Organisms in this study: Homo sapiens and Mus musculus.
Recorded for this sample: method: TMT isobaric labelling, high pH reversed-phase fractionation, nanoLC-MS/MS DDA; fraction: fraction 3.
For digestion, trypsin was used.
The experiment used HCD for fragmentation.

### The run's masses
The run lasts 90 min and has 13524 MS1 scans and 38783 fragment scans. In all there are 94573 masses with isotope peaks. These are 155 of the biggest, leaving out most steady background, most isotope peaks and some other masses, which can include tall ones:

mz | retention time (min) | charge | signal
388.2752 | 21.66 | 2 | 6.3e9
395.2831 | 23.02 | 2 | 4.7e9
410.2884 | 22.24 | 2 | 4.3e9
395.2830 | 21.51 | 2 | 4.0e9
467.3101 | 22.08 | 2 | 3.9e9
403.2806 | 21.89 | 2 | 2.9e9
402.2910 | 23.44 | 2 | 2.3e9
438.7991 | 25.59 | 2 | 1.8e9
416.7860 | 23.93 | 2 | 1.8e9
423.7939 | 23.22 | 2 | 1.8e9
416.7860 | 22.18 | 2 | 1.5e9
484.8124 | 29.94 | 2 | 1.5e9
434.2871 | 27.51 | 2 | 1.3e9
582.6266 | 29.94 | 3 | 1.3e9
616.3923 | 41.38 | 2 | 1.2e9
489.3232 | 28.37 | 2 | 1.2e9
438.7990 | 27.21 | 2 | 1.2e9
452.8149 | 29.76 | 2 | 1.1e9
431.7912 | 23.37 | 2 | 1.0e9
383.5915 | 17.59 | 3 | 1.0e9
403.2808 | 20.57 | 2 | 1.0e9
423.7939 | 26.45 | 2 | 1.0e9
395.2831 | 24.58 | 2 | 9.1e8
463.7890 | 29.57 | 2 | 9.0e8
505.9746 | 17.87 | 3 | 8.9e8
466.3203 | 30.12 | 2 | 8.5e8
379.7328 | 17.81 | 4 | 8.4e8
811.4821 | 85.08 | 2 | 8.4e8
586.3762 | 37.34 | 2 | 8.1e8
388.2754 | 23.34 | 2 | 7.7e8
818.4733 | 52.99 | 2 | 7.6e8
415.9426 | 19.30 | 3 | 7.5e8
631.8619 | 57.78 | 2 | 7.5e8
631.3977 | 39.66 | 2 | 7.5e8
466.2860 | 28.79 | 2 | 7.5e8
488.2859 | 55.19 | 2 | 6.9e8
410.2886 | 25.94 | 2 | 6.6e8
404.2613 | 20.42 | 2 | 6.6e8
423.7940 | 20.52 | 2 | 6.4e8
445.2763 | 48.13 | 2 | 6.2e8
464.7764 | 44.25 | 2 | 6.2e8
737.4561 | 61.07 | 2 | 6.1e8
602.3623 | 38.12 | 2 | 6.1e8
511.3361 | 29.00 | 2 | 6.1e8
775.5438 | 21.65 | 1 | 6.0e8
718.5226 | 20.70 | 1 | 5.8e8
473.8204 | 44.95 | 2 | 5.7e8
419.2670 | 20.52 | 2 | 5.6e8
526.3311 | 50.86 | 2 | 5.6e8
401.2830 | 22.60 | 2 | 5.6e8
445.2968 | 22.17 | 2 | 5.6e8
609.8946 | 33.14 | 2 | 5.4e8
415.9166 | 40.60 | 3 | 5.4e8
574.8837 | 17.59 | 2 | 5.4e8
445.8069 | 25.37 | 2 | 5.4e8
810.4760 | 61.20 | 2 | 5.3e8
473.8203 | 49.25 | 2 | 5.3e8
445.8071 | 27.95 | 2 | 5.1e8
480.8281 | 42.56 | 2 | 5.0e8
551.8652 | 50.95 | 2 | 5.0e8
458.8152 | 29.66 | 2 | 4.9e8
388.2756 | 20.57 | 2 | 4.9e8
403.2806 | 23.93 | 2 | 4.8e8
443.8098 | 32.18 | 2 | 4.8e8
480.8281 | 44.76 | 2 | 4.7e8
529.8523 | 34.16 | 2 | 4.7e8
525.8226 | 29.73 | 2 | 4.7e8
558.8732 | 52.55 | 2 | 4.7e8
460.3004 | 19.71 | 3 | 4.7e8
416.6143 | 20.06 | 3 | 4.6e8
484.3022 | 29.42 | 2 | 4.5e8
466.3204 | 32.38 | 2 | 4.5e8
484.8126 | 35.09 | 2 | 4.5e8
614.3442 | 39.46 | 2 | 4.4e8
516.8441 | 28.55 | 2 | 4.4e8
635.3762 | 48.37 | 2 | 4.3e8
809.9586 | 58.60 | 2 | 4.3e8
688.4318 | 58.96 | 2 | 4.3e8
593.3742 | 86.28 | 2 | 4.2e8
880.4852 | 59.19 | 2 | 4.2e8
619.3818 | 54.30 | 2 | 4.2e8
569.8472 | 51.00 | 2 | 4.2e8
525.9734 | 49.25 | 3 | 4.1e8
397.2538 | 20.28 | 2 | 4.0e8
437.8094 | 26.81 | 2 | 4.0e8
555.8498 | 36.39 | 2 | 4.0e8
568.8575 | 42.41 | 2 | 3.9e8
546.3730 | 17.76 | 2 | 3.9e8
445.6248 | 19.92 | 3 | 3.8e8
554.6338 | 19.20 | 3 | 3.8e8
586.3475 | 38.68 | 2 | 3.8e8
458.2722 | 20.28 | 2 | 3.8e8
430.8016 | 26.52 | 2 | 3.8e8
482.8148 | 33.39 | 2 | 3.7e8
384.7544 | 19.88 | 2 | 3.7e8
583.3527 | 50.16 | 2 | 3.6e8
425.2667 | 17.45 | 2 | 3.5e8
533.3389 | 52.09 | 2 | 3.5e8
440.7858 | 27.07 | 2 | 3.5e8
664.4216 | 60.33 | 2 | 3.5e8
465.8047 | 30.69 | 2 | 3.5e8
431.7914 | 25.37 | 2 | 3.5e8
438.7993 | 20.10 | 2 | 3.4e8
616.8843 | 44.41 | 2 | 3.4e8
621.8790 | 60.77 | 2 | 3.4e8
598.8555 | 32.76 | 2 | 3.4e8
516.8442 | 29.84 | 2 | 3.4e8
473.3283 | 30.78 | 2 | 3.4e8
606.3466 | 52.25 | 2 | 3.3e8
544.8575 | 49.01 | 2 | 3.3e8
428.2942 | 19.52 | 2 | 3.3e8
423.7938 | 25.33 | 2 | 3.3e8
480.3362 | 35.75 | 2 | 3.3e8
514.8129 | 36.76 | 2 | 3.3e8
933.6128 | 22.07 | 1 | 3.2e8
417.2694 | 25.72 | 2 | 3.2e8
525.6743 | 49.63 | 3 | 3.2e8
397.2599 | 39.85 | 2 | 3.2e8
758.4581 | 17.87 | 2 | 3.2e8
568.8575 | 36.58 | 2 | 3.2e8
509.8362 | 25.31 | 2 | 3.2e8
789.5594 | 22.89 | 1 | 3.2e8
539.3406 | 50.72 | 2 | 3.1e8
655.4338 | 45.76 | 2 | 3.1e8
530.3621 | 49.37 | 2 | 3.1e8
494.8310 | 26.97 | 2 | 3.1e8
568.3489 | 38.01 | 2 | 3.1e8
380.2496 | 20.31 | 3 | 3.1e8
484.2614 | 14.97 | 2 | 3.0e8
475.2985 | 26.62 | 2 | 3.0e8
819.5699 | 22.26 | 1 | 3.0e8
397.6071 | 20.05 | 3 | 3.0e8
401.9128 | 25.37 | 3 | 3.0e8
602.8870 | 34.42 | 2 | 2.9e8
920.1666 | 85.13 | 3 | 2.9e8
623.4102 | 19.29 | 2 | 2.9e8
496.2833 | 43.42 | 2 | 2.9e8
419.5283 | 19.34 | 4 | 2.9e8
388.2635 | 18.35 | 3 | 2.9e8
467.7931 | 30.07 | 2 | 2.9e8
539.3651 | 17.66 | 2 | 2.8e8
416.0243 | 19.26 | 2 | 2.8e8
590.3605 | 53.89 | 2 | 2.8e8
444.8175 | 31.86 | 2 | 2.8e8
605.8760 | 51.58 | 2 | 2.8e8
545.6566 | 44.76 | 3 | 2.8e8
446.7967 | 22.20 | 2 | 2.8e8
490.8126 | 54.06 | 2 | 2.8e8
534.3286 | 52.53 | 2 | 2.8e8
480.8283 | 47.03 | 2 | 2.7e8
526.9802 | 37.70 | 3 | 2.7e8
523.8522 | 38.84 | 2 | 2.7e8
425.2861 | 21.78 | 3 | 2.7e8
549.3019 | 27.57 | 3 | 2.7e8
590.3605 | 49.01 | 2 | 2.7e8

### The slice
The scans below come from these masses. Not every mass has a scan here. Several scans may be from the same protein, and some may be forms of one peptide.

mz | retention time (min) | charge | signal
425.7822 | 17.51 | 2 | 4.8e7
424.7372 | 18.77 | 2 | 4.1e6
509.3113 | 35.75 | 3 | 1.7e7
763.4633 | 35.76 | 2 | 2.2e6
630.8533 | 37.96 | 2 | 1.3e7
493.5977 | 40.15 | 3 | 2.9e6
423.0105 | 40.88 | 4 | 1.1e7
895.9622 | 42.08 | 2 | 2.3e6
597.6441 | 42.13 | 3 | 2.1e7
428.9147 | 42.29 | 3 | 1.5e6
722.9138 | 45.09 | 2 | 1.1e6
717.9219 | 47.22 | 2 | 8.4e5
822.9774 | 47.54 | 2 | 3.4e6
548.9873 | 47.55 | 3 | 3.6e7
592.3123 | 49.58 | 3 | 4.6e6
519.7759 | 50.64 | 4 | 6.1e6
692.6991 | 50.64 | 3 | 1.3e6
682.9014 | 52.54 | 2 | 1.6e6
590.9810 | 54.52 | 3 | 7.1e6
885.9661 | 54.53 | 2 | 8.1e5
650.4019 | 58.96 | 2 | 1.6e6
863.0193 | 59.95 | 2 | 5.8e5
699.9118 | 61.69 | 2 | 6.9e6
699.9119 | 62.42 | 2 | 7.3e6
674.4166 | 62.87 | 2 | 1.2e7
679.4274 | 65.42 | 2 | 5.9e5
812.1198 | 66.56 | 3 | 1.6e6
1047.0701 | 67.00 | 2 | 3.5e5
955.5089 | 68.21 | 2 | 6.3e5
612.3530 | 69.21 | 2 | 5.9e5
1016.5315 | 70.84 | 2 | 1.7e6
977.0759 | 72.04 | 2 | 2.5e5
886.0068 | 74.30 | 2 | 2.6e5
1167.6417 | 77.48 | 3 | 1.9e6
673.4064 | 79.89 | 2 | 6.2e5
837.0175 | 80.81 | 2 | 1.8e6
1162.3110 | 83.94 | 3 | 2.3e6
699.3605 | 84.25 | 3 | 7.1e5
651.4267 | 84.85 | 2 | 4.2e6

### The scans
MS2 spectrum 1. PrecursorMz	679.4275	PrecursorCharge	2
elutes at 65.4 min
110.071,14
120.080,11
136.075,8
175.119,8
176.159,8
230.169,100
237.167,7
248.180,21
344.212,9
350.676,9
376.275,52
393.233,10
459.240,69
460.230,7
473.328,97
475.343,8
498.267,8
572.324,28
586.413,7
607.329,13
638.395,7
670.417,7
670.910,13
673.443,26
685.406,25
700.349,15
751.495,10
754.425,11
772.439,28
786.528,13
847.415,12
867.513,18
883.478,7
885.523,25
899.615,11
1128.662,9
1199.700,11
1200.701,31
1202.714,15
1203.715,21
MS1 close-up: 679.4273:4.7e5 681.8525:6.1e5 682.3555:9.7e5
Annotation: 376.275 (y_1+) | 473.328 (y_2+) | 586.413 (y_3+) | 673.443 (y_4+) | 786.528 (y_5+) | 899.615 (y_6+) | 344.212 (b_1+) | 459.240 (b_2+) | 572.324 (b_3+) | 685.406 (b_4+) | 772.439 (b_5+) | 885.523 (b_6+) | 754.425 (b_5-H2O+) | 867.513 (b_6-H2O+) | 670.417 (p-H2O++) | 670.910 (p-NH3++) | 230.169 (whole tag)
Peptide call: (+229.16)-NDLISLPK(+229.16) (99%)
Protein: Ras suppressor protein 1 (Rsu1, Q01730)

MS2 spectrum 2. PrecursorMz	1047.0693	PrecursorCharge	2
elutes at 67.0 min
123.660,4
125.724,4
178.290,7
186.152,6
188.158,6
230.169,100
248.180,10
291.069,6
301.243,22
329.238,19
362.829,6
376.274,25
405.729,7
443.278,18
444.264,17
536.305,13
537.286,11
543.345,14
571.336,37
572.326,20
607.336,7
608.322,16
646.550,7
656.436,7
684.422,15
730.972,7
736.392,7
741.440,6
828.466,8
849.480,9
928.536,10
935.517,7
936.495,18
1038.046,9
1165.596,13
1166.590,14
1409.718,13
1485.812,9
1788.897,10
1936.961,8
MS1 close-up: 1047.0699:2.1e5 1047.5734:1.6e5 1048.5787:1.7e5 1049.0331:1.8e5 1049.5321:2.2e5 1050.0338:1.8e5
Annotation: 376.274 (y_1+) | 536.305 (y_2+) | 607.336 (y_3+) | 736.392 (y_4+) | 849.480 (y_5+) | 936.495 (y_6+) | 1166.590 (y_8+) | 1409.718 (y_11+) | 329.238 (b_1+) | 443.278 (b_2+) | 571.336 (b_3+) | 684.422 (b_4+) | 741.440 (b_5+) | 828.466 (b_6+) | 301.243 (a_1+) | 543.345 (a_3+) | 1038.046 (p-H2O++) | 230.169 (whole tag)
Peptide call: (+229.16)-VNQIGSVTESLQ(+0.98)AC(+57.02)K(+229.16) (65%); else (+229.16)-VNQIGSVTESIQ(+0.98)AC(+57.02)K(+229.16) (20%)
Protein: Alpha-enolase (Eno1, P17182) (or a close relative)

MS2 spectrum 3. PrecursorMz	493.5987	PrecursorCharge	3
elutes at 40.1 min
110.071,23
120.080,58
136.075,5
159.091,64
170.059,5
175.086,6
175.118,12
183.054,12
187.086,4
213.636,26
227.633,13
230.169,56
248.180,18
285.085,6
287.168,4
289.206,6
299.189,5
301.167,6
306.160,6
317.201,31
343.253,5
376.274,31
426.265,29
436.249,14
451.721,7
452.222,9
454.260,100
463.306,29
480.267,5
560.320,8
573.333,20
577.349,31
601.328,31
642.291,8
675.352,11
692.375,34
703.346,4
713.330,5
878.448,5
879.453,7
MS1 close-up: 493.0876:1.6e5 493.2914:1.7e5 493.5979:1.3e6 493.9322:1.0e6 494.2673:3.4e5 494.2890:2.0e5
Annotation: 376.274 (y_1+) | 463.306 (y_2+) | 577.349 (y_3+) | 692.375 (y_4+) | 878.448 (y_5+) | 317.201 (b_1+) | 454.260 (b_2+) | 227.633 (b_2++) | 601.328 (b_3+) | 301.167 (b_3++) | 451.721 (b_5++) | 560.320 (y_3-NH3+) | 675.352 (y_4-NH3+) | 436.249 (b_2-H2O+) | 289.206 (a_1+) | 426.265 (a_2+) | 573.333 (a_3+) | 110.071 (immonium H) | 120.080 (immonium F) | 159.091 (immonium W) | 230.169 (whole tag)
Peptide call: (+229.16)-SHFWDNSK(+229.16) (99%)
Protein: Exostosin-1 (Ext1, P97464)

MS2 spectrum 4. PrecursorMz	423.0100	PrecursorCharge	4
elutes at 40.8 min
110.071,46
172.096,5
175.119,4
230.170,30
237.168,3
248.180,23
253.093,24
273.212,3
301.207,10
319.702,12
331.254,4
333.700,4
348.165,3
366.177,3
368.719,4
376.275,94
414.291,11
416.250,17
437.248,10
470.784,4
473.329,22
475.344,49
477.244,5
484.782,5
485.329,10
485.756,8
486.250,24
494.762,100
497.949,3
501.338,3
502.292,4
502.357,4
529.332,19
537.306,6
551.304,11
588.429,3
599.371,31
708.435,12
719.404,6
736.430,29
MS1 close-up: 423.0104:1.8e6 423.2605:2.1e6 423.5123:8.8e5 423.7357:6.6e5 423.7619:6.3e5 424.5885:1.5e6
Annotation: 376.275 (y_1+) | 475.344 (y_2+) | 588.429 (y_3+) | 301.207 (b_1+) | 414.291 (b_2+) | 485.329 (b_3+) | 599.371 (b_4+) | 736.430 (b_5+) | 368.719 (b_5++) | 437.248 (b_6++) | 494.762 (b_7++) | 551.304 (b_8++) | 719.404 (b_5-NH3+) | 485.756 (b_7-H2O++) | 486.250 (b_7-NH3++) | 273.212 (a_1+) | 708.435 (a_5+) | 253.093 (internal-HD) | 366.177 (internal-HDL) | 110.071 (immonium H) | 230.170 (whole tag)
Peptide call: (+229.16)-ALANHHDLLVK(+229.16) (99%)
Protein: Armadillo repeat-containing X-linked protein 2 (Armcx2, Q6A058)

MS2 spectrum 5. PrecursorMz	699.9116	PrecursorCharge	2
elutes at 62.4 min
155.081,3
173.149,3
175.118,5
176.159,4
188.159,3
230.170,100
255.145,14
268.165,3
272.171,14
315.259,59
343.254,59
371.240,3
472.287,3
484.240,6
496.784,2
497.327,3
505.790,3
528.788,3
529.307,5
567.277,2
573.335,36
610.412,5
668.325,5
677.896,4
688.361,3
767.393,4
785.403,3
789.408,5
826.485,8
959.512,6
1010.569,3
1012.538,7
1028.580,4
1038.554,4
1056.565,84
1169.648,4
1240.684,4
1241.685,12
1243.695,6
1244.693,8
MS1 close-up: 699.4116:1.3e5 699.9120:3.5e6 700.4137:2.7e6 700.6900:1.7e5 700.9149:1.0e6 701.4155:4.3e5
Annotation: 175.118 (y_1+) | 272.171 (y_2+) | 371.240 (y_3+) | 472.287 (y_4+) | 573.335 (y_5+) | 688.361 (y_6+) | 789.408 (y_7+) | 959.512 (y_9+) | 1056.565 (y_10+) | 528.788 (y_10++) | 343.254 (b_1+) | 497.327 (b_3+) | 610.412 (b_4+) | 826.485 (b_6+) | 1028.580 (b_8+) | 255.145 (y_2-NH3+) | 1038.554 (y_10-H2O+) | 1010.569 (b_8-H2O+) | 315.259 (a_1+) | 155.081 (internal-PG) | 268.165 (internal-PGL) | 484.240 (internal-PGLTD) | 230.170 (whole tag)
Peptide call: (+229.16)-IPGLTDTTVPR (99%)
Protein: Small ribosomal subunit protein eS6 (Rps6, P62754)

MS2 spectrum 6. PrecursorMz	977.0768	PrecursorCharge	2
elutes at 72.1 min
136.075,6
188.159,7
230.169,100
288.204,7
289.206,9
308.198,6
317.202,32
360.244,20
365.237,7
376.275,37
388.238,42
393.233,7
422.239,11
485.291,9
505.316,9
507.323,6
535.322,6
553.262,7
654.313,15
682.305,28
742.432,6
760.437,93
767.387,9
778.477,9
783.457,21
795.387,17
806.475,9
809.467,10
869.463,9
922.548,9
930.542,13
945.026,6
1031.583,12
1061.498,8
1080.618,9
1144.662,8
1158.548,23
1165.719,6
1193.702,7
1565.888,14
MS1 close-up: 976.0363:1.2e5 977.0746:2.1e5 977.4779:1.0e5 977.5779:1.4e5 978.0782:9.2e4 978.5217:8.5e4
Annotation: 376.275 (y_1+) | 505.316 (y_2+) | 760.437 (y_5+) | 930.542 (y_7+) | 1031.583 (y_8+) | 1144.662 (y_9+) | 1565.888 (y_13+) | 783.457 (y_13++) | 317.202 (b_1+) | 388.238 (b_2+) | 485.291 (b_3+) | 809.467 (b_6+) | 922.548 (b_7+) | 1080.618 (b_9+) | 1193.702 (b_10+) | 742.432 (y_5-H2O+) | 289.206 (a_1+) | 360.244 (a_2+) | 308.198 (internal-PPL) | 422.239 (internal-PPLN) | 535.322 (internal-PPLNL) | 230.169 (whole tag)
Peptide call: (+229.16)-SAPPLNLTGLPGTEK(+229.16) (99%)
Protein: Transcriptional adapter 2-alpha (Tada2a, Q8CHV6)

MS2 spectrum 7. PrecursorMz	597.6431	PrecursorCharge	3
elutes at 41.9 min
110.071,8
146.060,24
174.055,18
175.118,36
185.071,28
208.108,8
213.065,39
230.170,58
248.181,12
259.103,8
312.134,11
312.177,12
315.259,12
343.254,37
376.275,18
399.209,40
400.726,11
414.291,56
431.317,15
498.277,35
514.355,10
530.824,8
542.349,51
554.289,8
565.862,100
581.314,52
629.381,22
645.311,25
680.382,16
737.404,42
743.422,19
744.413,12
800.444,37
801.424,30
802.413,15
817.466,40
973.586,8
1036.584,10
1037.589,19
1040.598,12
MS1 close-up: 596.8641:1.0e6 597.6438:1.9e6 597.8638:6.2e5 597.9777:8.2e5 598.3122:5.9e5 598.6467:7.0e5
Annotation: 175.118 (y_1+) | 312.177 (y_2+) | 399.209 (y_3+) | 498.277 (y_4+) | 645.311 (y_5+) | 343.254 (b_1+) | 414.291 (b_2+) | 542.349 (b_3+) | 629.381 (b_4+) | 743.422 (b_5+) | 800.444 (b_6+) | 581.314 (y_5-CH4SO+) | 680.382 (y_6-CH4SO+) | 737.404 (y_7-CH4SO+) | 315.259 (a_1+) | 514.355 (a_3+) | 259.103 (internal-SNG) | 110.071 (immonium H) | 230.170 (whole tag)
Peptide call: (+229.16)-LAQSNGW(+3.99)GVM(+15.99)VSHR (85%); else none of these (15%)
Protein: Alpha-enolase (Eno1, P17182) (or a close relative)

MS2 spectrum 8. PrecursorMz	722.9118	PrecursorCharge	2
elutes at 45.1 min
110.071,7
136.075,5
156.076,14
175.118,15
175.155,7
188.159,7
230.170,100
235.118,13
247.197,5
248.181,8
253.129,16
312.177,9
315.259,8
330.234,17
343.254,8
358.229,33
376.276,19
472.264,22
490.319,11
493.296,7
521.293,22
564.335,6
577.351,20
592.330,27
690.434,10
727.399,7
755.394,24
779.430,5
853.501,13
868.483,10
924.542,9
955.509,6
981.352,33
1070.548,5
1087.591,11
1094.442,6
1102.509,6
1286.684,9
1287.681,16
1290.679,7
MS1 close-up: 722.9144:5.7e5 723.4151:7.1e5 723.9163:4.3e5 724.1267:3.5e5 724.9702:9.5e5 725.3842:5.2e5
Annotation: 376.276 (y_1+) | 490.319 (y_2+) | 577.351 (y_3+) | 690.434 (y_4+) | 853.501 (y_5+) | 924.542 (y_6+) | 1087.591 (y_7+) | 358.229 (b_1+) | 521.293 (b_2+) | 592.330 (b_3+) | 755.394 (b_4+) | 868.483 (b_5+) | 955.509 (b_6+) | 330.234 (a_1+) | 493.296 (a_2+) | 564.335 (a_3+) | 727.399 (a_4+) | 136.075 (immonium Y) | 230.170 (whole tag)
Peptide call: (+229.16)-QYAYLSNK(+229.16) (99%)
Protein: Transcriptional regulator Kaiso (Zbtb33, Q8BN78)

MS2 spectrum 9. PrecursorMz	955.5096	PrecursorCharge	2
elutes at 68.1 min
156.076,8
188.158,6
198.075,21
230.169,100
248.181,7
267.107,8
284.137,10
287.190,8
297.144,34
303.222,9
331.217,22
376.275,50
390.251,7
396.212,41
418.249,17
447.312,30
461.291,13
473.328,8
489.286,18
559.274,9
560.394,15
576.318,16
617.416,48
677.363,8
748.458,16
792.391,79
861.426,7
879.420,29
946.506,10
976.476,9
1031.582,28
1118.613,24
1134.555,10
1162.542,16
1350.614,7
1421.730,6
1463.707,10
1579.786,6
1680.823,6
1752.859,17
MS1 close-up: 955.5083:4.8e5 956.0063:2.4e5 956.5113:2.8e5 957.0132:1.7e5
Annotation: 376.275 (y_1+) | 447.312 (y_2+) | 560.394 (y_3+) | 617.416 (y_4+) | 748.458 (y_5+) | 1031.582 (y_7+) | 1118.613 (y_8+) | 1421.730 (y_11+) | 1579.786 (y_13+) | 331.217 (b_1+) | 418.249 (b_2+) | 489.286 (b_3+) | 576.318 (b_4+) | 677.363 (b_5+) | 792.391 (b_6+) | 879.420 (b_7+) | 976.476 (b_8+) | 1162.542 (b_9+) | 1350.614 (b_11+) | 1463.707 (b_12+) | 303.222 (a_1+) | 390.251 (a_2+) | 461.291 (a_3+) | 1134.555 (a_9+) | 946.506 (p-H2O++) | 284.137 (internal-PW) | 230.169 (whole tag)
Peptide call: (+229.16)-TSASTDSPWMGLAK(+229.16) (99%)
Protein: Zinc finger FYVE domain-containing protein 1 (Zfyve1, Q810J8)

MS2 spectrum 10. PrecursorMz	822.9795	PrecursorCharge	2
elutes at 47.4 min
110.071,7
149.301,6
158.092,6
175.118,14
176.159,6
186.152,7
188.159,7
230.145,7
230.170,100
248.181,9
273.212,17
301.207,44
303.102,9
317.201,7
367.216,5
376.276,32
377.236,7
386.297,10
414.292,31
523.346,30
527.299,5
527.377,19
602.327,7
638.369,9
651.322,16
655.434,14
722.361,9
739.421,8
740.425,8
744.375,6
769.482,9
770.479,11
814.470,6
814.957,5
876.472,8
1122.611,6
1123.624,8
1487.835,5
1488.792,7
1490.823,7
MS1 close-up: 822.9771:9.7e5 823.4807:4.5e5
Annotation: 376.276 (y_1+) | 523.346 (y_2+) | 638.369 (y_3+) | 739.421 (y_4+) | 876.472 (y_5+) | 301.207 (b_1+) | 414.292 (b_2+) | 527.377 (b_3+) | 655.434 (b_4+) | 769.482 (b_5+) | 1122.611 (b_8+) | 273.212 (a_1+) | 386.297 (a_2+) | 814.470 (p-NH3++) | 110.071 (immonium H) | 230.170 (whole tag) | 1123.624 (b_8+ isotope)
Peptide call: (+229.16)-AILQNHTDFK(+229.16) (99%)
Protein: Histone-arginine methyltransferase CARM1 (Carm1, Q9WVG6)

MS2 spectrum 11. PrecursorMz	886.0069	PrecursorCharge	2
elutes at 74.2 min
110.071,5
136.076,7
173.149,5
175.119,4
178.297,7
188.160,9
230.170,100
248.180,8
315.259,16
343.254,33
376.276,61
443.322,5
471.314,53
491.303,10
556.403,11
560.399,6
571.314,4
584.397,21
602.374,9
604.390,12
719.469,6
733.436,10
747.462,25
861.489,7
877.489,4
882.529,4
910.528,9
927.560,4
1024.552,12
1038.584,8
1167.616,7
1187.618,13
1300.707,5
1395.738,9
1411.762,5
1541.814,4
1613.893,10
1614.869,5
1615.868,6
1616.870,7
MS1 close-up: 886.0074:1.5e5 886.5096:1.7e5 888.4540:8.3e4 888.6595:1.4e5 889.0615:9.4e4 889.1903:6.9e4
Annotation: 376.276 (y_1+) | 491.303 (y_2+) | 604.390 (y_3+) | 733.436 (y_4+) | 861.489 (y_5+) | 1024.552 (y_6+) | 1187.618 (y_7+) | 1300.707 (y_8+) | 343.254 (b_1+) | 471.314 (b_2+) | 584.397 (b_3+) | 747.462 (b_4+) | 910.528 (b_5+) | 1038.584 (b_6+) | 1167.616 (b_7+) | 1395.738 (b_9+) | 315.259 (a_1+) | 443.322 (a_2+) | 556.403 (a_3+) | 719.469 (a_4+) | 882.529 (a_5+) | 877.489 (p-NH3++) | 136.076 (immonium Y) | 230.170 (whole tag)
Peptide call: (+229.16)-LQIYYQELDK(+229.16) (99%)
Protein: Cytoplasmic dynein 2 heavy chain 1 (Dync2h1, Q45VK7)

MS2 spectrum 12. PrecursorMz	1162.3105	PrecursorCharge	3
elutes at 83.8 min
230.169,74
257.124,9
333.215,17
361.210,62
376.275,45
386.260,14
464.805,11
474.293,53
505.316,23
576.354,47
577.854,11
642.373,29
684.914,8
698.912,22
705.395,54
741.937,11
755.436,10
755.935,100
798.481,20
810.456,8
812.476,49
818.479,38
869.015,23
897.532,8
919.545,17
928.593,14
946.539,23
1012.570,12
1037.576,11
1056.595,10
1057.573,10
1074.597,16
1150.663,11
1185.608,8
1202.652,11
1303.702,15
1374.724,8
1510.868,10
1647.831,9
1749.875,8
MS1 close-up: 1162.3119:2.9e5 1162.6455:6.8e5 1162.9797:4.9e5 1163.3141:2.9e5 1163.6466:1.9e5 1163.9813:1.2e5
Annotation: 376.275 (y_1+) | 505.316 (y_2+) | 576.354 (y_3+) | 705.395 (y_4+) | 818.479 (y_5+) | 946.539 (y_6+) | 1074.597 (y_7+) | 1202.652 (y_8+) | 1303.702 (y_9+) | 1647.831 (y_13+) | 361.210 (b_1+) | 474.293 (b_2+) | 928.593 (b_4+) | 464.805 (b_4++) | 577.854 (b_6++) | 642.373 (b_7++) | 698.912 (b_8++) | 1510.868 (b_9+) | 755.935 (b_9++) | 812.476 (b_10++) | 869.015 (b_11++) | 919.545 (b_12++) | 1012.570 (b_14++) | 1057.573 (y_7-NH3+) | 333.215 (a_1+) | 257.124 (internal-QQ) | 810.456 (internal-PK(+229.16)PEE) | 230.169 (whole tag)
Peptide call: (+229.16)-MIPK(+229.16)PEEINLLTGESATQQQIEAEK(+229.16) (99%)
Protein: Lipid scramblase CLPTM1L (Clptm1l, Q8BXA5)

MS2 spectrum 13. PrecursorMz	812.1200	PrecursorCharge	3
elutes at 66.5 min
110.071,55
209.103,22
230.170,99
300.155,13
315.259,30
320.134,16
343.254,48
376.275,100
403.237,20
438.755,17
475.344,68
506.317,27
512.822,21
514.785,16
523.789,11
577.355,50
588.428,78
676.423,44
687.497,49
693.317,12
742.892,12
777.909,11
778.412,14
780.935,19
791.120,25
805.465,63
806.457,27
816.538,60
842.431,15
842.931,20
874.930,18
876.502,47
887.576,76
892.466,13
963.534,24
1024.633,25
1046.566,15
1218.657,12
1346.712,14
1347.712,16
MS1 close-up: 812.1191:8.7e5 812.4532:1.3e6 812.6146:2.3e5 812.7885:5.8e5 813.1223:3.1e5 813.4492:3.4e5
Annotation: 376.275 (y_1+) | 475.344 (y_2+) | 588.428 (y_3+) | 687.497 (y_4+) | 816.538 (y_5+) | 887.576 (y_6+) | 1024.633 (y_7+) | 512.822 (y_7++) | 343.254 (b_1+) | 506.317 (b_2+) | 577.355 (b_3+) | 676.423 (b_4+) | 805.465 (b_5+) | 876.502 (b_6+) | 963.534 (b_7+) | 1218.657 (b_10-CH4SO+) | 1346.712 (b_11-CH4SO+) | 315.259 (a_1+) | 209.103 (internal-HA) | 300.155 (internal-AVE) | 110.071 (immonium H) | 230.170 (whole tag) | 1347.712 (b_11-CH4SO+ isotope)
Peptide call: (+229.16)-IYAVEASTM(+15.99)AQHAEVLVK(+229.16) (99%)
Protein: Histone-arginine methyltransferase CARM1 (Carm1, Q9WVG6)

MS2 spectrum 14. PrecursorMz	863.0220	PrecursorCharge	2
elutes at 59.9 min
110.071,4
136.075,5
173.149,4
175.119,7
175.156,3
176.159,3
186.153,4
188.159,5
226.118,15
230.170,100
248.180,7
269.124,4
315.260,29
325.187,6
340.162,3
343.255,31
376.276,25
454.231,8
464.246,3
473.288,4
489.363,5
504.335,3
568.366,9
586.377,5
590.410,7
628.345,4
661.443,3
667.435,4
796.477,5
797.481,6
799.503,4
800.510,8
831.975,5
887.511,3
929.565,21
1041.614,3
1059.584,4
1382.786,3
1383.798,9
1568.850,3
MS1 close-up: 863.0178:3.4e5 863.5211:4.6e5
Annotation: 376.276 (y_1+) | 489.363 (y_2+) | 590.410 (y_3+) | 661.443 (y_4+) | 929.565 (y_7+) | 1382.786 (y_11+) | 343.255 (b_1+) | 568.366 (b_3+) | 667.435 (b_4+) | 796.477 (b_5+) | 315.260 (a_1+) | 269.124 (internal-PGN) | 325.187 (internal-PQV) | 340.162 (internal-PGNA) | 454.231 (internal-PQVE) | 230.170 (whole tag)
Peptide call: (+229.16)-LPQVEPGNATLK(+229.16) (95%)
Protein: Breast cancer type 1 susceptibility protein homolog (Brca1, P48754)

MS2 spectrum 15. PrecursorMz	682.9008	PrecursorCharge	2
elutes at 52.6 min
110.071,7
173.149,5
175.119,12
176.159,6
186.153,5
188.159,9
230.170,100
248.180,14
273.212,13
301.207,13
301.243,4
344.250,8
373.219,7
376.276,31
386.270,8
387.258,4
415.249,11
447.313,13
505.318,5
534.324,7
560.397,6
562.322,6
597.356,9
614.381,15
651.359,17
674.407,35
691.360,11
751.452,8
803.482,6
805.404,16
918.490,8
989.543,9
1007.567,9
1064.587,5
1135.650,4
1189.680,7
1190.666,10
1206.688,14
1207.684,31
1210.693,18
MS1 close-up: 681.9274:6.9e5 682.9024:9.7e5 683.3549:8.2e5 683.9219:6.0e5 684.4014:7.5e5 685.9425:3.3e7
Annotation: 376.276 (y_1+) | 447.313 (y_2+) | 560.397 (y_3+) | 803.482 (y_5+) | 1064.587 (y_7+) | 301.207 (b_1+) | 415.249 (b_2+) | 562.322 (b_3+) | 691.360 (b_4+) | 805.404 (b_5+) | 918.490 (b_6+) | 273.212 (a_1+) | 387.258 (a_2+) | 534.324 (a_3+) | 230.170 (whole tag)
Peptide call: (+229.16)-ANFENLAK(+229.16) (99%)
Protein: Src substrate cortactin (Cttn, Q60598)

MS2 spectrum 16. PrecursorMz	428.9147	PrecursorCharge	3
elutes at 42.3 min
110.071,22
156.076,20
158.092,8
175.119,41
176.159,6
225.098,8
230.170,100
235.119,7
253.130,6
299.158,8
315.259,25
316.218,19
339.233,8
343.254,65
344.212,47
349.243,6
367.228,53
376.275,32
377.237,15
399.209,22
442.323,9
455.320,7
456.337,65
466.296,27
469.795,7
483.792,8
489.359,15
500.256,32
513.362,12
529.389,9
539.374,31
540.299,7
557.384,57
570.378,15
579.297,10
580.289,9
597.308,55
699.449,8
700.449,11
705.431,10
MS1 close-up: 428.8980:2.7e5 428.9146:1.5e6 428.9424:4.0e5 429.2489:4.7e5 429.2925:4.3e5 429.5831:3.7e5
Annotation: 175.119 (y_1+) | 399.209 (y_3+) | 500.256 (y_4+) | 597.308 (y_5+) | 299.158 (y_5++) | 343.254 (b_1+) | 456.337 (b_2+) | 557.384 (b_3+) | 158.092 (y_1-NH3+) | 579.297 (y_5-H2O+) | 539.374 (b_3-H2O+) | 315.259 (a_1+) | 529.389 (a_3+) | 225.098 (internal-SH) | 110.071 (immonium H) | 230.170 (whole tag)
Peptide call: (+229.16)-IITMPTSHR (99%)
Protein: Lipid scramblase CLPTM1L (Clptm1l, Q8BXA5)

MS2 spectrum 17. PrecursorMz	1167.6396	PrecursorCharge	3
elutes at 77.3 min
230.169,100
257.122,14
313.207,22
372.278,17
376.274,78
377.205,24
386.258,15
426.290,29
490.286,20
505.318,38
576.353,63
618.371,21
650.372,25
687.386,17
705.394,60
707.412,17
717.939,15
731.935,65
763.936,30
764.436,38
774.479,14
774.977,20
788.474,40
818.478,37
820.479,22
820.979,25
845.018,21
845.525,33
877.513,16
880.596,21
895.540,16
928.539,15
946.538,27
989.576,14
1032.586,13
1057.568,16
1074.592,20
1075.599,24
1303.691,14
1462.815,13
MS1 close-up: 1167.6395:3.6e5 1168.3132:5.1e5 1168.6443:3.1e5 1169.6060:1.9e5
Relative to scan 12, the neutral mass is about 15.99 Da heavier. Shared peaks include scan 12's y_1+, y_2+, y_3+, y_4+, y_5+, y_6+, y_7+ and y_9+. Moved by the same mass, divided by the ion's charge: scan 12's b_1+ to 377.205, b_2+ to 490.286, b_7++ to 650.372, b_9++ to 763.936, b_10++ to 820.479.
Annotation: 376.274 (y_1+) | 505.318 (y_2+) | 576.353 (y_3+) | 705.394 (y_4+) | 818.478 (y_5+) | 946.538 (y_6+) | 1074.592 (y_7+) | 1303.691 (y_9+) | 377.205 (b_1+) | 490.286 (b_2+) | 650.372 (b_7++) | 763.936 (b_9++) | 820.479 (b_10++) | 687.386 (y_4-H2O+) | 928.539 (y_6-H2O+) | 1057.568 (y_7-NH3+) | 426.290 (b_2-CH4SO+) | 880.596 (b_4-CH4SO+) | 257.122 (internal-QQ) | 230.169 (whole tag) | 764.436 (b_9++ isotope) | 820.979 (b_10++ isotope) | 1075.599 (y_7+ isotope)
Peptide call: (+229.16)-M(+15.99)IPK(+229.16)PEEINLLTGESATQQQIEAEK(+229.16) (99%)
Protein: Lipid scramblase CLPTM1L (Clptm1l, Q8BXA5)

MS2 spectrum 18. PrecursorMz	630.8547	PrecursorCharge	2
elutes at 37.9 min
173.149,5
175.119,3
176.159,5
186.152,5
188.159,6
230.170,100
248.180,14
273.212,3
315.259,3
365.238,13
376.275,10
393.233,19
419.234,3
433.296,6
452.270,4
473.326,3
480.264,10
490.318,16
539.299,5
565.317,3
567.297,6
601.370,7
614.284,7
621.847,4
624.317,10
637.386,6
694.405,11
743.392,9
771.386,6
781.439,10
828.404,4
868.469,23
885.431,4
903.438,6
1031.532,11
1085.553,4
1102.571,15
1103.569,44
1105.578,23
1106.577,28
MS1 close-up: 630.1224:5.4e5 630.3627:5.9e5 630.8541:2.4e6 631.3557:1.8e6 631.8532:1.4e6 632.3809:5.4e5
Annotation: 376.275 (y_1+) | 433.296 (y_2+) | 490.318 (y_3+) | 637.386 (y_4+) | 694.405 (y_5+) | 781.439 (y_6+) | 868.469 (y_7+) | 393.233 (b_1+) | 480.264 (b_2+) | 567.297 (b_3+) | 624.317 (b_4+) | 771.386 (b_5+) | 828.404 (b_6+) | 885.431 (b_7+) | 365.238 (a_1+) | 452.270 (a_2+) | 539.299 (a_3+) | 743.392 (a_5+) | 621.847 (p-H2O++) | 230.170 (whole tag)
Peptide call: (+229.16)-YSSGFGGK(+229.16) (99%)
Protein: Src substrate cortactin (Cttn, Q60598)

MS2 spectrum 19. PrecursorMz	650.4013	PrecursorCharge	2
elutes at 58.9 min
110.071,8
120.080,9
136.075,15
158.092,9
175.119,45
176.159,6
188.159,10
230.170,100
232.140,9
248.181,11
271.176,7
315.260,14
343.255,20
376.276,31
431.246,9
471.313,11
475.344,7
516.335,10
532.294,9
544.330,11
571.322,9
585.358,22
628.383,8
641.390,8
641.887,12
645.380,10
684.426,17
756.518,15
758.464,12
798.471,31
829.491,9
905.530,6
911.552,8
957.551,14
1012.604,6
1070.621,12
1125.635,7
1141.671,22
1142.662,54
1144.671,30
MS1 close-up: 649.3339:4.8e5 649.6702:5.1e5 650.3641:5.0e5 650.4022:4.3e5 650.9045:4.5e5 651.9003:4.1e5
Annotation: 175.119 (y_1+) | 829.491 (y_7+) | 957.551 (y_8+) | 343.255 (b_1+) | 471.313 (b_2+) | 585.358 (b_3+) | 684.426 (b_4+) | 798.471 (b_5+) | 911.552 (b_6+) | 1012.604 (b_7+) | 158.092 (y_1-NH3+) | 271.176 (y_2-NH3+) | 315.260 (a_1+) | 641.390 (p-H2O++) | 641.887 (p-NH3++) | 230.170 (whole tag)
Peptide call: (+229.16)-LQNVNITLR (99%)
Protein: Prohibitin 1 (Phb1, P67778)

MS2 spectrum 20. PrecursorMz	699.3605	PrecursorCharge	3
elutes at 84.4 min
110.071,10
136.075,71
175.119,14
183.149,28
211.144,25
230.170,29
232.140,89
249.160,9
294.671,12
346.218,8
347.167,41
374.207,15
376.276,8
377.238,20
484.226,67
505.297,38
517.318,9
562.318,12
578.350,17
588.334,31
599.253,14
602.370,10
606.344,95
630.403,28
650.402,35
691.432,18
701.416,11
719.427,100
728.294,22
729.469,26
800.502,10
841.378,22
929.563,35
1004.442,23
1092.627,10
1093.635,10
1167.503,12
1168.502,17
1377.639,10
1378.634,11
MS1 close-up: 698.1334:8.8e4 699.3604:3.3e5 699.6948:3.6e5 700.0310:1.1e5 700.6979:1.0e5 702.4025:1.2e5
Annotation: 175.119 (y_1+) | 232.140 (y_2+) | 347.167 (y_3+) | 484.226 (y_4+) | 599.253 (y_5+) | 728.294 (y_6+) | 841.378 (y_7+) | 1004.442 (y_8+) | 1167.503 (y_9+) | 1377.639 (y_11+) | 377.238 (b_1+) | 505.297 (b_2+) | 606.344 (b_3+) | 719.427 (b_4+) | 929.563 (b_6+) | 1092.627 (b_7+) | 588.334 (b_3-H2O+) | 701.416 (b_4-H2O+) | 578.350 (a_3+) | 691.432 (a_4+) | 183.149 (internal-IP-CO) | 211.144 (internal-IP) | 374.207 (internal-PLY) | 110.071 (immonium H) | 136.075 (immonium Y) | 230.170 (whole tag) | 1093.635 (b_7+ isotope) | 1168.502 (y_9+ isotope) | 1378.634 (y_11+ isotope)
Peptide call: (+229.16)-FQTIPLYYIEDHN(+0.98)GR (99%)
Protein: MKIAA0187 protein (Bms1, Q6ZQH0)

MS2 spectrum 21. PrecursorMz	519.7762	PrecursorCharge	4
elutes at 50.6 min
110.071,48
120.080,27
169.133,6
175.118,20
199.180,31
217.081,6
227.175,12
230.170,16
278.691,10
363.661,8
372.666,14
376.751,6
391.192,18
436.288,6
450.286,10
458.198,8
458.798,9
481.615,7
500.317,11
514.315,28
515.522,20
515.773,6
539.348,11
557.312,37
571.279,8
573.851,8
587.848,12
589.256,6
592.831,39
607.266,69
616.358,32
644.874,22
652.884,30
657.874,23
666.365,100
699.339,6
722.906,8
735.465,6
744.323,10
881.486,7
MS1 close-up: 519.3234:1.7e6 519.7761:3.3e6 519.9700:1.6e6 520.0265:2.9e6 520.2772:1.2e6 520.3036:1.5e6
Annotation: 175.118 (y_1+) | 391.192 (y_3+) | 607.266 (y_5+) | 744.323 (y_6+) | 372.666 (y_6++) | 278.691 (b_3++) | 376.751 (b_5++) | 450.286 (b_6++) | 514.315 (b_7++) | 587.848 (b_8++) | 616.358 (b_9++) | 363.661 (y_6-H2O++) | 539.348 (b_3-NH3+) | 735.465 (b_5-NH3+) | 657.874 (b_10-H2O++) | 515.522 (p-NH3++++) | 217.081 (internal-SE) | 110.071 (immonium H) | 120.080 (immonium F) | 230.170 (whole tag) | 515.773 (p-NH3++++ isotope)
Peptide call: (+229.16)-GLRPVFQFGTHSESER (99%)
Protein: Lipid scramblase CLPTM1L (Clptm1l, Q8BXA5)

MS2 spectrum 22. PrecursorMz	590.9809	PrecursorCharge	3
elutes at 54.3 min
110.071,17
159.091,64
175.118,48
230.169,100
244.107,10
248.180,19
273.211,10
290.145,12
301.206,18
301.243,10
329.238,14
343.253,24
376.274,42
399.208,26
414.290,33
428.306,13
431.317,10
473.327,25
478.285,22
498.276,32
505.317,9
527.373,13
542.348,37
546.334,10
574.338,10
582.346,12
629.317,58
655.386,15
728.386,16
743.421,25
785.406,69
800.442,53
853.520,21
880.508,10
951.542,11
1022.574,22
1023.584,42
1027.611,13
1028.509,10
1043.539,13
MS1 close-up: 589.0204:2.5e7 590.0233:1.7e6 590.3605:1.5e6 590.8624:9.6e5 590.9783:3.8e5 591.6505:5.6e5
Compared with scan 7, this peptide measures about 19.99 Da lighter. Recurring here: scan 7's b_1+, b_2+, b_3+, b_5+, b_6+, y_1+, y_3+ and y_4+.
Annotation: 175.118 (y_1+) | 399.208 (y_3+) | 498.276 (y_4+) | 629.317 (y_5+) | 728.386 (y_6+) | 785.406 (y_7+) | 1028.509 (y_9+) | 343.253 (b_1+) | 414.290 (b_2+) | 542.348 (b_3+) | 743.421 (b_5+) | 800.442 (b_6+) | 1043.539 (b_8+) | 244.107 (internal-GW) | 110.071 (immonium H) | 159.091 (immonium W) | 230.169 (whole tag)
Peptide call: (+229.16)-LAQSNGWGVMVSHR (99%)
Protein: Alpha-enolase (Eno1, P17182) (or a close relative)

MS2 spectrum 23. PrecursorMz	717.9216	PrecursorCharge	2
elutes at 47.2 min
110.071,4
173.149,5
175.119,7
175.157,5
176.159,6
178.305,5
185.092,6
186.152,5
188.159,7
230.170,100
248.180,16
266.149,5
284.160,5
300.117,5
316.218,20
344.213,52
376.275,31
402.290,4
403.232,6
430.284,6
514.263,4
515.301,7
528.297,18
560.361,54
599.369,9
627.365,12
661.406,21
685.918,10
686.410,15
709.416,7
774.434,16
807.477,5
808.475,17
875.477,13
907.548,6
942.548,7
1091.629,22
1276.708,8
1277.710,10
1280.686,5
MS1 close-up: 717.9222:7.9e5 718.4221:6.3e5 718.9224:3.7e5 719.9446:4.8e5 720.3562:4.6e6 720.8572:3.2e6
Annotation: 376.275 (y_1+) | 560.361 (y_3+) | 661.406 (y_4+) | 808.475 (y_5+) | 907.548 (y_6+) | 1091.629 (y_8+) | 344.213 (b_1+) | 528.297 (b_3+) | 627.365 (b_4+) | 774.434 (b_5+) | 875.477 (b_6+) | 316.218 (a_1+) | 599.369 (a_4+) | 185.092 (internal-PS) | 266.149 (internal-PSV-H2O) | 284.160 (internal-PSV) | 230.170 (whole tag)
Peptide call: (+229.16)-NPSVFTPSK(+229.16) (99%)
Protein: Dedicator of cytokinesis protein 5 (Dock5, B2RY04)

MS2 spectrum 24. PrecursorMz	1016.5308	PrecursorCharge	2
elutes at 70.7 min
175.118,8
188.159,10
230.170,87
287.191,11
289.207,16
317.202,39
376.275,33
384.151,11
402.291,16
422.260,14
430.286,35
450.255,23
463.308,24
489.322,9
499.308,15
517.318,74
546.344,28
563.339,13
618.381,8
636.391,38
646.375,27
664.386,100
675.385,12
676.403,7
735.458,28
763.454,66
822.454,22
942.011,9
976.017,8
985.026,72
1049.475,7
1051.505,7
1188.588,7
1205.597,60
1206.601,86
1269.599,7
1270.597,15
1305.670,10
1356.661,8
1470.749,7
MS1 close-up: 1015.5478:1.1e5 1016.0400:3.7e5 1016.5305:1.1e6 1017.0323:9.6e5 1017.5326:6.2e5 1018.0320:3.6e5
Annotation: 376.275 (y_1+) | 463.308 (y_2+) | 1269.599 (y_9+) | 317.202 (b_1+) | 430.286 (b_2+) | 517.318 (b_3+) | 664.386 (b_4+) | 763.454 (b_5+) | 546.344 (y_3-CH4SO+) | 675.385 (y_4-CH4SO+) | 822.454 (y_5-CH4SO+) | 1205.597 (y_9-CH4SO+) | 499.308 (b_3-H2O+) | 646.375 (b_4-H2O+) | 289.207 (a_1+) | 402.291 (a_2+) | 489.322 (a_3+) | 636.391 (a_4+) | 735.458 (a_5+) | 384.151 (internal-PGND) | 230.170 (whole tag) | 1206.601 (y_9-CH4SO+ isotope)
Peptide call: (+229.16)-SLSFVPGNDFEM(+15.99)SK(+229.16) (99%)
Protein: AT-rich interactive domain-containing protein 1A (Arid1a, A2BH40)

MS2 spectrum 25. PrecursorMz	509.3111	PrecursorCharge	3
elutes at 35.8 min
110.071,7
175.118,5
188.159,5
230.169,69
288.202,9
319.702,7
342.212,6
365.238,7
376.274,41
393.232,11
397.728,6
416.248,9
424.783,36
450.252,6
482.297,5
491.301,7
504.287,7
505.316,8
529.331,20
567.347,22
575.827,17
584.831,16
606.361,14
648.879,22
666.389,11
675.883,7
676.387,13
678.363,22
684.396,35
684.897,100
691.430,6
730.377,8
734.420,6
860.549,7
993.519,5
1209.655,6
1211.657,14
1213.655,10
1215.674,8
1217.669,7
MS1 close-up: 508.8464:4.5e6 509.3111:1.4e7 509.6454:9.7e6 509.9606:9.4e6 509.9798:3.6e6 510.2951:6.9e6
Annotation: 376.274 (y_1+) | 491.301 (y_2+) | 424.783 (y_3++) | 482.297 (y_4++) | 567.347 (y_6++) | 393.232 (b_1+) | 450.252 (b_2+) | 678.363 (b_4+) | 575.827 (b_6++) | 365.238 (a_1+) | 230.169 (whole tag)
Peptide call: (+229.16)-YGIDK(+229.16)DK(+229.16) (99%)
Protein: Src substrate cortactin (Cttn, Q60598)

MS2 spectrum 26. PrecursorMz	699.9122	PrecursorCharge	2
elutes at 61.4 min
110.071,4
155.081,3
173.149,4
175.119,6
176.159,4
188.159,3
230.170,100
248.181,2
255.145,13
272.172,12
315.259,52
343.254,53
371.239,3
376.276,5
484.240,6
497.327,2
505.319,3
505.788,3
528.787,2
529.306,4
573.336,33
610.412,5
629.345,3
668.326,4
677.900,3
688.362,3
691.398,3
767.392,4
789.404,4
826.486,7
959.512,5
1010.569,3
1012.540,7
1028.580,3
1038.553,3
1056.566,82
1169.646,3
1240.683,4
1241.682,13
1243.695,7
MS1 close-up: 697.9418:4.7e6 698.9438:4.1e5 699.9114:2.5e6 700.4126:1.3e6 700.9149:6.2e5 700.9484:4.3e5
Same precursor as scan 5. Recurring here: scan 5's y_2+, y_3+, y_5+, y_6+, y_7+, y_9+, y_10+ and y_10++.
Annotation: 175.119 (y_1+) | 272.172 (y_2+) | 371.239 (y_3+) | 573.336 (y_5+) | 688.362 (y_6+) | 789.404 (y_7+) | 959.512 (y_9+) | 1056.566 (y_10+) | 528.787 (y_10++) | 343.254 (b_1+) | 497.327 (b_3+) | 610.412 (b_4+) | 826.486 (b_6+) | 1028.580 (b_8+) | 255.145 (y_2-NH3+) | 1038.553 (y_10-H2O+) | 1010.569 (b_8-H2O+) | 315.259 (a_1+) | 691.398 (p-NH3++) | 155.081 (internal-PG) | 484.240 (internal-PGLTD) | 230.170 (whole tag)
Peptide call: (+229.16)-IPGLTDTTVPR (99%)
Protein: Small ribosomal subunit protein eS6 (Rps6, P62754)

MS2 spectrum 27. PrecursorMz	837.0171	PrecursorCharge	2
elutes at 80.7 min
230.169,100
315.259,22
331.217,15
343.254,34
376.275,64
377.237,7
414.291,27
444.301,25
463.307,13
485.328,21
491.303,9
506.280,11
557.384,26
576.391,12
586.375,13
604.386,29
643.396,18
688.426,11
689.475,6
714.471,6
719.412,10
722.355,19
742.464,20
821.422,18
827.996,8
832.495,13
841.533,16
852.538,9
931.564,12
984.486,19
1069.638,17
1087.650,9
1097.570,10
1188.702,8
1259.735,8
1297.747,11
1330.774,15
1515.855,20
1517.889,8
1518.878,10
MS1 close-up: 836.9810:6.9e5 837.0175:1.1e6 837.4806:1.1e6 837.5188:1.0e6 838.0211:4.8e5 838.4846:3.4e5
Annotation: 376.275 (y_1+) | 491.303 (y_2+) | 604.386 (y_3+) | 719.412 (y_4+) | 832.495 (y_5+) | 931.564 (y_6+) | 1087.650 (y_8+) | 1188.702 (y_9+) | 1259.735 (y_10+) | 1330.774 (y_11+) | 343.254 (b_1+) | 414.291 (b_2+) | 485.328 (b_3+) | 586.375 (b_4+) | 643.396 (b_5+) | 742.464 (b_6+) | 841.533 (b_7+) | 1069.638 (b_9+) | 1297.747 (b_11+) | 315.259 (a_1+) | 714.471 (a_6+) | 230.169 (whole tag)
Peptide call: (+229.16)-IAATGVVLDLDK(+229.16) (99%)
Protein: MKIAA0187 protein (Bms1, Q6ZQH0)

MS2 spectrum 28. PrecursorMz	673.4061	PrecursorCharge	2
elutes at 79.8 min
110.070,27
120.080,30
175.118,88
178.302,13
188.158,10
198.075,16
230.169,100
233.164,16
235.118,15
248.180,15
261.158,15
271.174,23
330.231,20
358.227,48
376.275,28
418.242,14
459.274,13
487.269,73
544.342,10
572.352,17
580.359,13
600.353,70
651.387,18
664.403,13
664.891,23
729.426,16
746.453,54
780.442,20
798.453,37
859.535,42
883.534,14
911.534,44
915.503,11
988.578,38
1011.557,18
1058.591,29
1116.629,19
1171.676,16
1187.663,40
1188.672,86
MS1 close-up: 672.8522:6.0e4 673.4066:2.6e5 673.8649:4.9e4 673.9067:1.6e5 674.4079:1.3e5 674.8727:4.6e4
Annotation: 175.118 (y_1+) | 746.453 (y_6+) | 859.535 (y_7+) | 988.578 (y_8+) | 358.227 (b_1+) | 487.269 (b_2+) | 600.353 (b_3+) | 798.453 (b_5+) | 911.534 (b_6+) | 1058.591 (b_7+) | 1171.676 (b_8+) | 271.174 (y_2-NH3+) | 418.242 (y_3-NH3+) | 729.426 (y_6-NH3+) | 780.442 (b_5-H2O+) | 330.231 (a_1+) | 459.274 (a_2+) | 572.352 (a_3+) | 883.534 (a_6+) | 664.403 (p-H2O++) | 664.891 (p-NH3++) | 233.164 (internal-LF-CO) | 261.158 (internal-LF) | 120.080 (immonium F) | 230.169 (whole tag)
Peptide call: (+229.16)-QELPTLFLR (99%)
Protein: Uncharacterized protein (2310061I04Rik, Q3UM69)

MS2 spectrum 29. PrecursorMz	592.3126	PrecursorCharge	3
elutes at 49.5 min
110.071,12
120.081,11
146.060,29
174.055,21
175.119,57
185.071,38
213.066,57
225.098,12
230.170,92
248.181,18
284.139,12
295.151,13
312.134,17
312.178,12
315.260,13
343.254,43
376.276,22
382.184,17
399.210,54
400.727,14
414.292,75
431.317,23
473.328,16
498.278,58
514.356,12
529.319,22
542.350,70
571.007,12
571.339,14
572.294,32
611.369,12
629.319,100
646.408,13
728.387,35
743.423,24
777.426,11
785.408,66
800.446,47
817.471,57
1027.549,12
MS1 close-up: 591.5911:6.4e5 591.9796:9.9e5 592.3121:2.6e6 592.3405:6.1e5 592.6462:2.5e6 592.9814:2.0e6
Against scan 22, this peptide measures about 4.00 Da heavier. The peaks in common include scan 22's b_5+, b_6+, y_1+, y_3+, y_4+, y_5+, y_6+ and y_7+.
Annotation: 175.119 (y_1+) | 312.178 (y_2+) | 399.210 (y_3+) | 498.278 (y_4+) | 629.319 (y_5+) | 728.387 (y_6+) | 785.408 (y_7+) | 343.254 (b_1+) | 414.292 (b_2+) | 542.350 (b_3+) | 743.423 (b_5+) | 800.446 (b_6+) | 295.151 (y_2-NH3+) | 382.184 (y_3-NH3+) | 611.369 (b_4-H2O+) | 315.260 (a_1+) | 514.356 (a_3+) | 225.098 (internal-SH) | 110.071 (immonium H) | 230.170 (whole tag)
Peptide call: (+229.16)-LAQSNGW(+3.99)GVMVSHR (90%)
Protein: Alpha-enolase (Eno1, P17182) (or a close relative)

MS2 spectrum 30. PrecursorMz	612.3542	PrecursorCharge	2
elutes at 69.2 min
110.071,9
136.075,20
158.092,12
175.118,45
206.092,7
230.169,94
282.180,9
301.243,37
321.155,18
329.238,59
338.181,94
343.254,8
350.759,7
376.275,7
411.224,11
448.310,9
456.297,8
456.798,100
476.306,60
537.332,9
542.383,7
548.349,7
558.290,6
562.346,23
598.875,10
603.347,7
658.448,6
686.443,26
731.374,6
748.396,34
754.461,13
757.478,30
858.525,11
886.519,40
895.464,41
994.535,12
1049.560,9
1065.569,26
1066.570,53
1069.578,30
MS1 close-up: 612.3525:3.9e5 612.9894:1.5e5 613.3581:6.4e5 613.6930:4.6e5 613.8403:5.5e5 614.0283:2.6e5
Annotation: 175.118 (y_1+) | 338.181 (y_2+) | 748.396 (y_6+) | 895.464 (y_7+) | 329.238 (b_1+) | 476.306 (b_2+) | 686.443 (b_4+) | 757.478 (b_5+) | 886.519 (b_6+) | 158.092 (y_1-NH3+) | 321.155 (y_2-NH3+) | 731.374 (y_6-NH3+) | 301.243 (a_1+) | 448.310 (a_2+) | 658.448 (a_4+) | 858.525 (a_6+) | 603.347 (p-H2O++) | 282.180 (internal-PLA) | 411.224 (internal-PLAE) | 136.075 (immonium Y) | 230.169 (whole tag)
Peptide call: (+229.16)-VFPLAEYR (99%)
Protein: Transcriptional regulator Kaiso (Zbtb33, Q8BN78)

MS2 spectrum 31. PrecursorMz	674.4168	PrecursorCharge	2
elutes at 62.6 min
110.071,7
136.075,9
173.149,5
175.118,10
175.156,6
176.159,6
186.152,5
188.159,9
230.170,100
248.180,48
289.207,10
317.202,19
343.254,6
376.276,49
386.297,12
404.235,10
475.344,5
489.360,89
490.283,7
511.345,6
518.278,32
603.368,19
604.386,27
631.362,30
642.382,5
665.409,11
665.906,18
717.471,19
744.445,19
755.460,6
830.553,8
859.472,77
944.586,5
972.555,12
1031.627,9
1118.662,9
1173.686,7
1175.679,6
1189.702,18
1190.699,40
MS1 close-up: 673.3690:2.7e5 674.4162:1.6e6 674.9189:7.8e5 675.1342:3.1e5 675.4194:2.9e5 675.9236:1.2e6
Annotation: 376.276 (y_1+) | 489.360 (y_2+) | 604.386 (y_3+) | 717.471 (y_4+) | 830.553 (y_5+) | 1031.627 (y_7+) | 317.202 (b_1+) | 404.235 (b_2+) | 518.278 (b_3+) | 631.362 (b_4+) | 744.445 (b_5+) | 859.472 (b_6+) | 972.555 (b_7+) | 289.207 (a_1+) | 490.283 (a_3+) | 603.368 (a_4+) | 665.409 (p-H2O++) | 665.906 (p-NH3++) | 230.170 (whole tag)
Peptide call: (+229.16)-SSNLLDLK(+229.16) (99%)
Protein: Histone-arginine methyltransferase CARM1 (Carm1, Q9WVG6)

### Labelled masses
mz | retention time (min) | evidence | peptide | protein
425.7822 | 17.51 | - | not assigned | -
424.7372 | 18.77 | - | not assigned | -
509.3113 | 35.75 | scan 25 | (+229.16)-YGIDK(+229.16)DK(+229.16) | Cttn
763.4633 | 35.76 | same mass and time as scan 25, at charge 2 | (+229.16)-YGIDK(+229.16)DK(+229.16) | Cttn
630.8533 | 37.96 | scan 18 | (+229.16)-YSSGFGGK(+229.16) | Cttn
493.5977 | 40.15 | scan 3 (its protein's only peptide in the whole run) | (+229.16)-SHFWDNSK(+229.16) | Ext1 (rests on one peptide)
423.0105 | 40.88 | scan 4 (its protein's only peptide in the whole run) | (+229.16)-ALANHHDLLVK(+229.16) | Armcx2 (rests on one peptide)
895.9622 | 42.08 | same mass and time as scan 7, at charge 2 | (+229.16)-LAQSNGW(+3.99)GVM(+15.99)VSHR | Eno1 (or a close relative)
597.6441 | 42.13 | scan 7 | (+229.16)-LAQSNGW(+3.99)GVM(+15.99)VSHR | Eno1 (or a close relative)
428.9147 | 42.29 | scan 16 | (+229.16)-IITMPTSHR | Clptm1l
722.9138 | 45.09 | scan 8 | (+229.16)-QYAYLSNK(+229.16) | Zbtb33
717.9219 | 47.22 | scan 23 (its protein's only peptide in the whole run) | (+229.16)-NPSVFTPSK(+229.16) | Dock5 (rests on one peptide)
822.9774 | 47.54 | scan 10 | (+229.16)-AILQNHTDFK(+229.16) | Carm1
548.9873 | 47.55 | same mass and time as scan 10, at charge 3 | (+229.16)-AILQNHTDFK(+229.16) | Carm1
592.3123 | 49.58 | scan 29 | (+229.16)-LAQSNGW(+3.99)GVMVSHR | Eno1 (or a close relative)
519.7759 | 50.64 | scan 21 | (+229.16)-GLRPVFQFGTHSESER | Clptm1l
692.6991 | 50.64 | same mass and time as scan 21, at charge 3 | (+229.16)-GLRPVFQFGTHSESER | Clptm1l
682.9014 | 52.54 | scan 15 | (+229.16)-ANFENLAK(+229.16) | Cttn
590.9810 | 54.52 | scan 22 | (+229.16)-LAQSNGWGVMVSHR | Eno1 (or a close relative)
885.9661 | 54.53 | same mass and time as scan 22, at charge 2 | (+229.16)-LAQSNGWGVMVSHR | Eno1 (or a close relative)
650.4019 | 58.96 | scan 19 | (+229.16)-LQNVNITLR | Phb1
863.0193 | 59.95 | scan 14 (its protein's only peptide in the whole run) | (+229.16)-LPQVEPGNATLK(+229.16) | Brca1 (rests on one peptide)
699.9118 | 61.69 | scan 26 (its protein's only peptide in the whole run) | (+229.16)-IPGLTDTTVPR | Rps6 (rests on one peptide)
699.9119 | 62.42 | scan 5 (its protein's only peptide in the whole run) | (+229.16)-IPGLTDTTVPR | Rps6 (rests on one peptide)
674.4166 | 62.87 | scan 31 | (+229.16)-SSNLLDLK(+229.16) | Carm1
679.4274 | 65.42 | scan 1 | (+229.16)-NDLISLPK(+229.16) | Rsu1
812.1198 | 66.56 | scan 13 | (+229.16)-IYAVEASTM(+15.99)AQHAEVLVK(+229.16) | Carm1
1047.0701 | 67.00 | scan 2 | (+229.16)-VNQIGSVTESLQ(+0.98)AC(+57.02)K(+229.16) (I or L uncertain) | Eno1 (or a close relative)
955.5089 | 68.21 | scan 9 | (+229.16)-TSASTDSPWMGLAK(+229.16) | Zfyve1
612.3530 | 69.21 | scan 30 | (+229.16)-VFPLAEYR | Zbtb33
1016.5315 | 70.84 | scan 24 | (+229.16)-SLSFVPGNDFEM(+15.99)SK(+229.16) | Arid1a
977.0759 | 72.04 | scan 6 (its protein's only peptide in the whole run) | (+229.16)-SAPPLNLTGLPGTEK(+229.16) | Tada2a (rests on one peptide)
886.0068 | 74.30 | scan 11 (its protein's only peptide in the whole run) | (+229.16)-LQIYYQELDK(+229.16) | Dync2h1 (rests on one peptide)
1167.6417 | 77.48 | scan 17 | (+229.16)-M(+15.99)IPK(+229.16)PEEINLLTGESATQQQIEAEK(+229.16) | Clptm1l
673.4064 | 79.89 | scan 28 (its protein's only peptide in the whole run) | (+229.16)-QELPTLFLR | Uncharacterized protein (Q3UM69) (rests on one peptide)
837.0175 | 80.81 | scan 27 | (+229.16)-IAATGVVLDLDK(+229.16) | Bms1
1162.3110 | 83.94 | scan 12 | (+229.16)-MIPK(+229.16)PEEINLLTGESATQQQIEAEK(+229.16) | Clptm1l
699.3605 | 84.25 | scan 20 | (+229.16)-FQTIPLYYIEDHN(+0.98)GR | Bms1
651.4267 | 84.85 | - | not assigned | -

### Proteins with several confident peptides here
- Scans 2, 7, 22 and 29: 2 peptides of Alpha-enolase (Eno1, P17182). These scans cover residues 344-372 of its 434 residues. Each could also come from a close relative.
- Scans 8 and 30: 2 peptides of Transcriptional regulator Kaiso (Zbtb33, Q8BN78). These scans cover residues 528-535 and 594-601 of its 671 residues.
- Scans 10, 13 and 31: 3 peptides of Histone-arginine methyltransferase CARM1 (Carm1, Q9WVG6). These scans cover residues 176-185, 211-228 and 464-471 of its 608 residues.
- Scans 12, 16, 17 and 21: 3 peptides of Lipid scramblase CLPTM1L (Clptm1l, Q8BXA5). These scans cover residues 134-158, 377-392 and 486-494 of its 539 residues.
- Scans 15, 18 and 25: 3 peptides of Src substrate cortactin (Cttn, Q60598). These scans cover residues 154-161, 199-205 and 352-359 of its 546 residues.
- Scans 20 and 27: 2 peptides of MKIAA0187 protein (Bms1, Q6ZQH0). These scans cover residues 958-972 and 1015-1026 of its 1287 residues.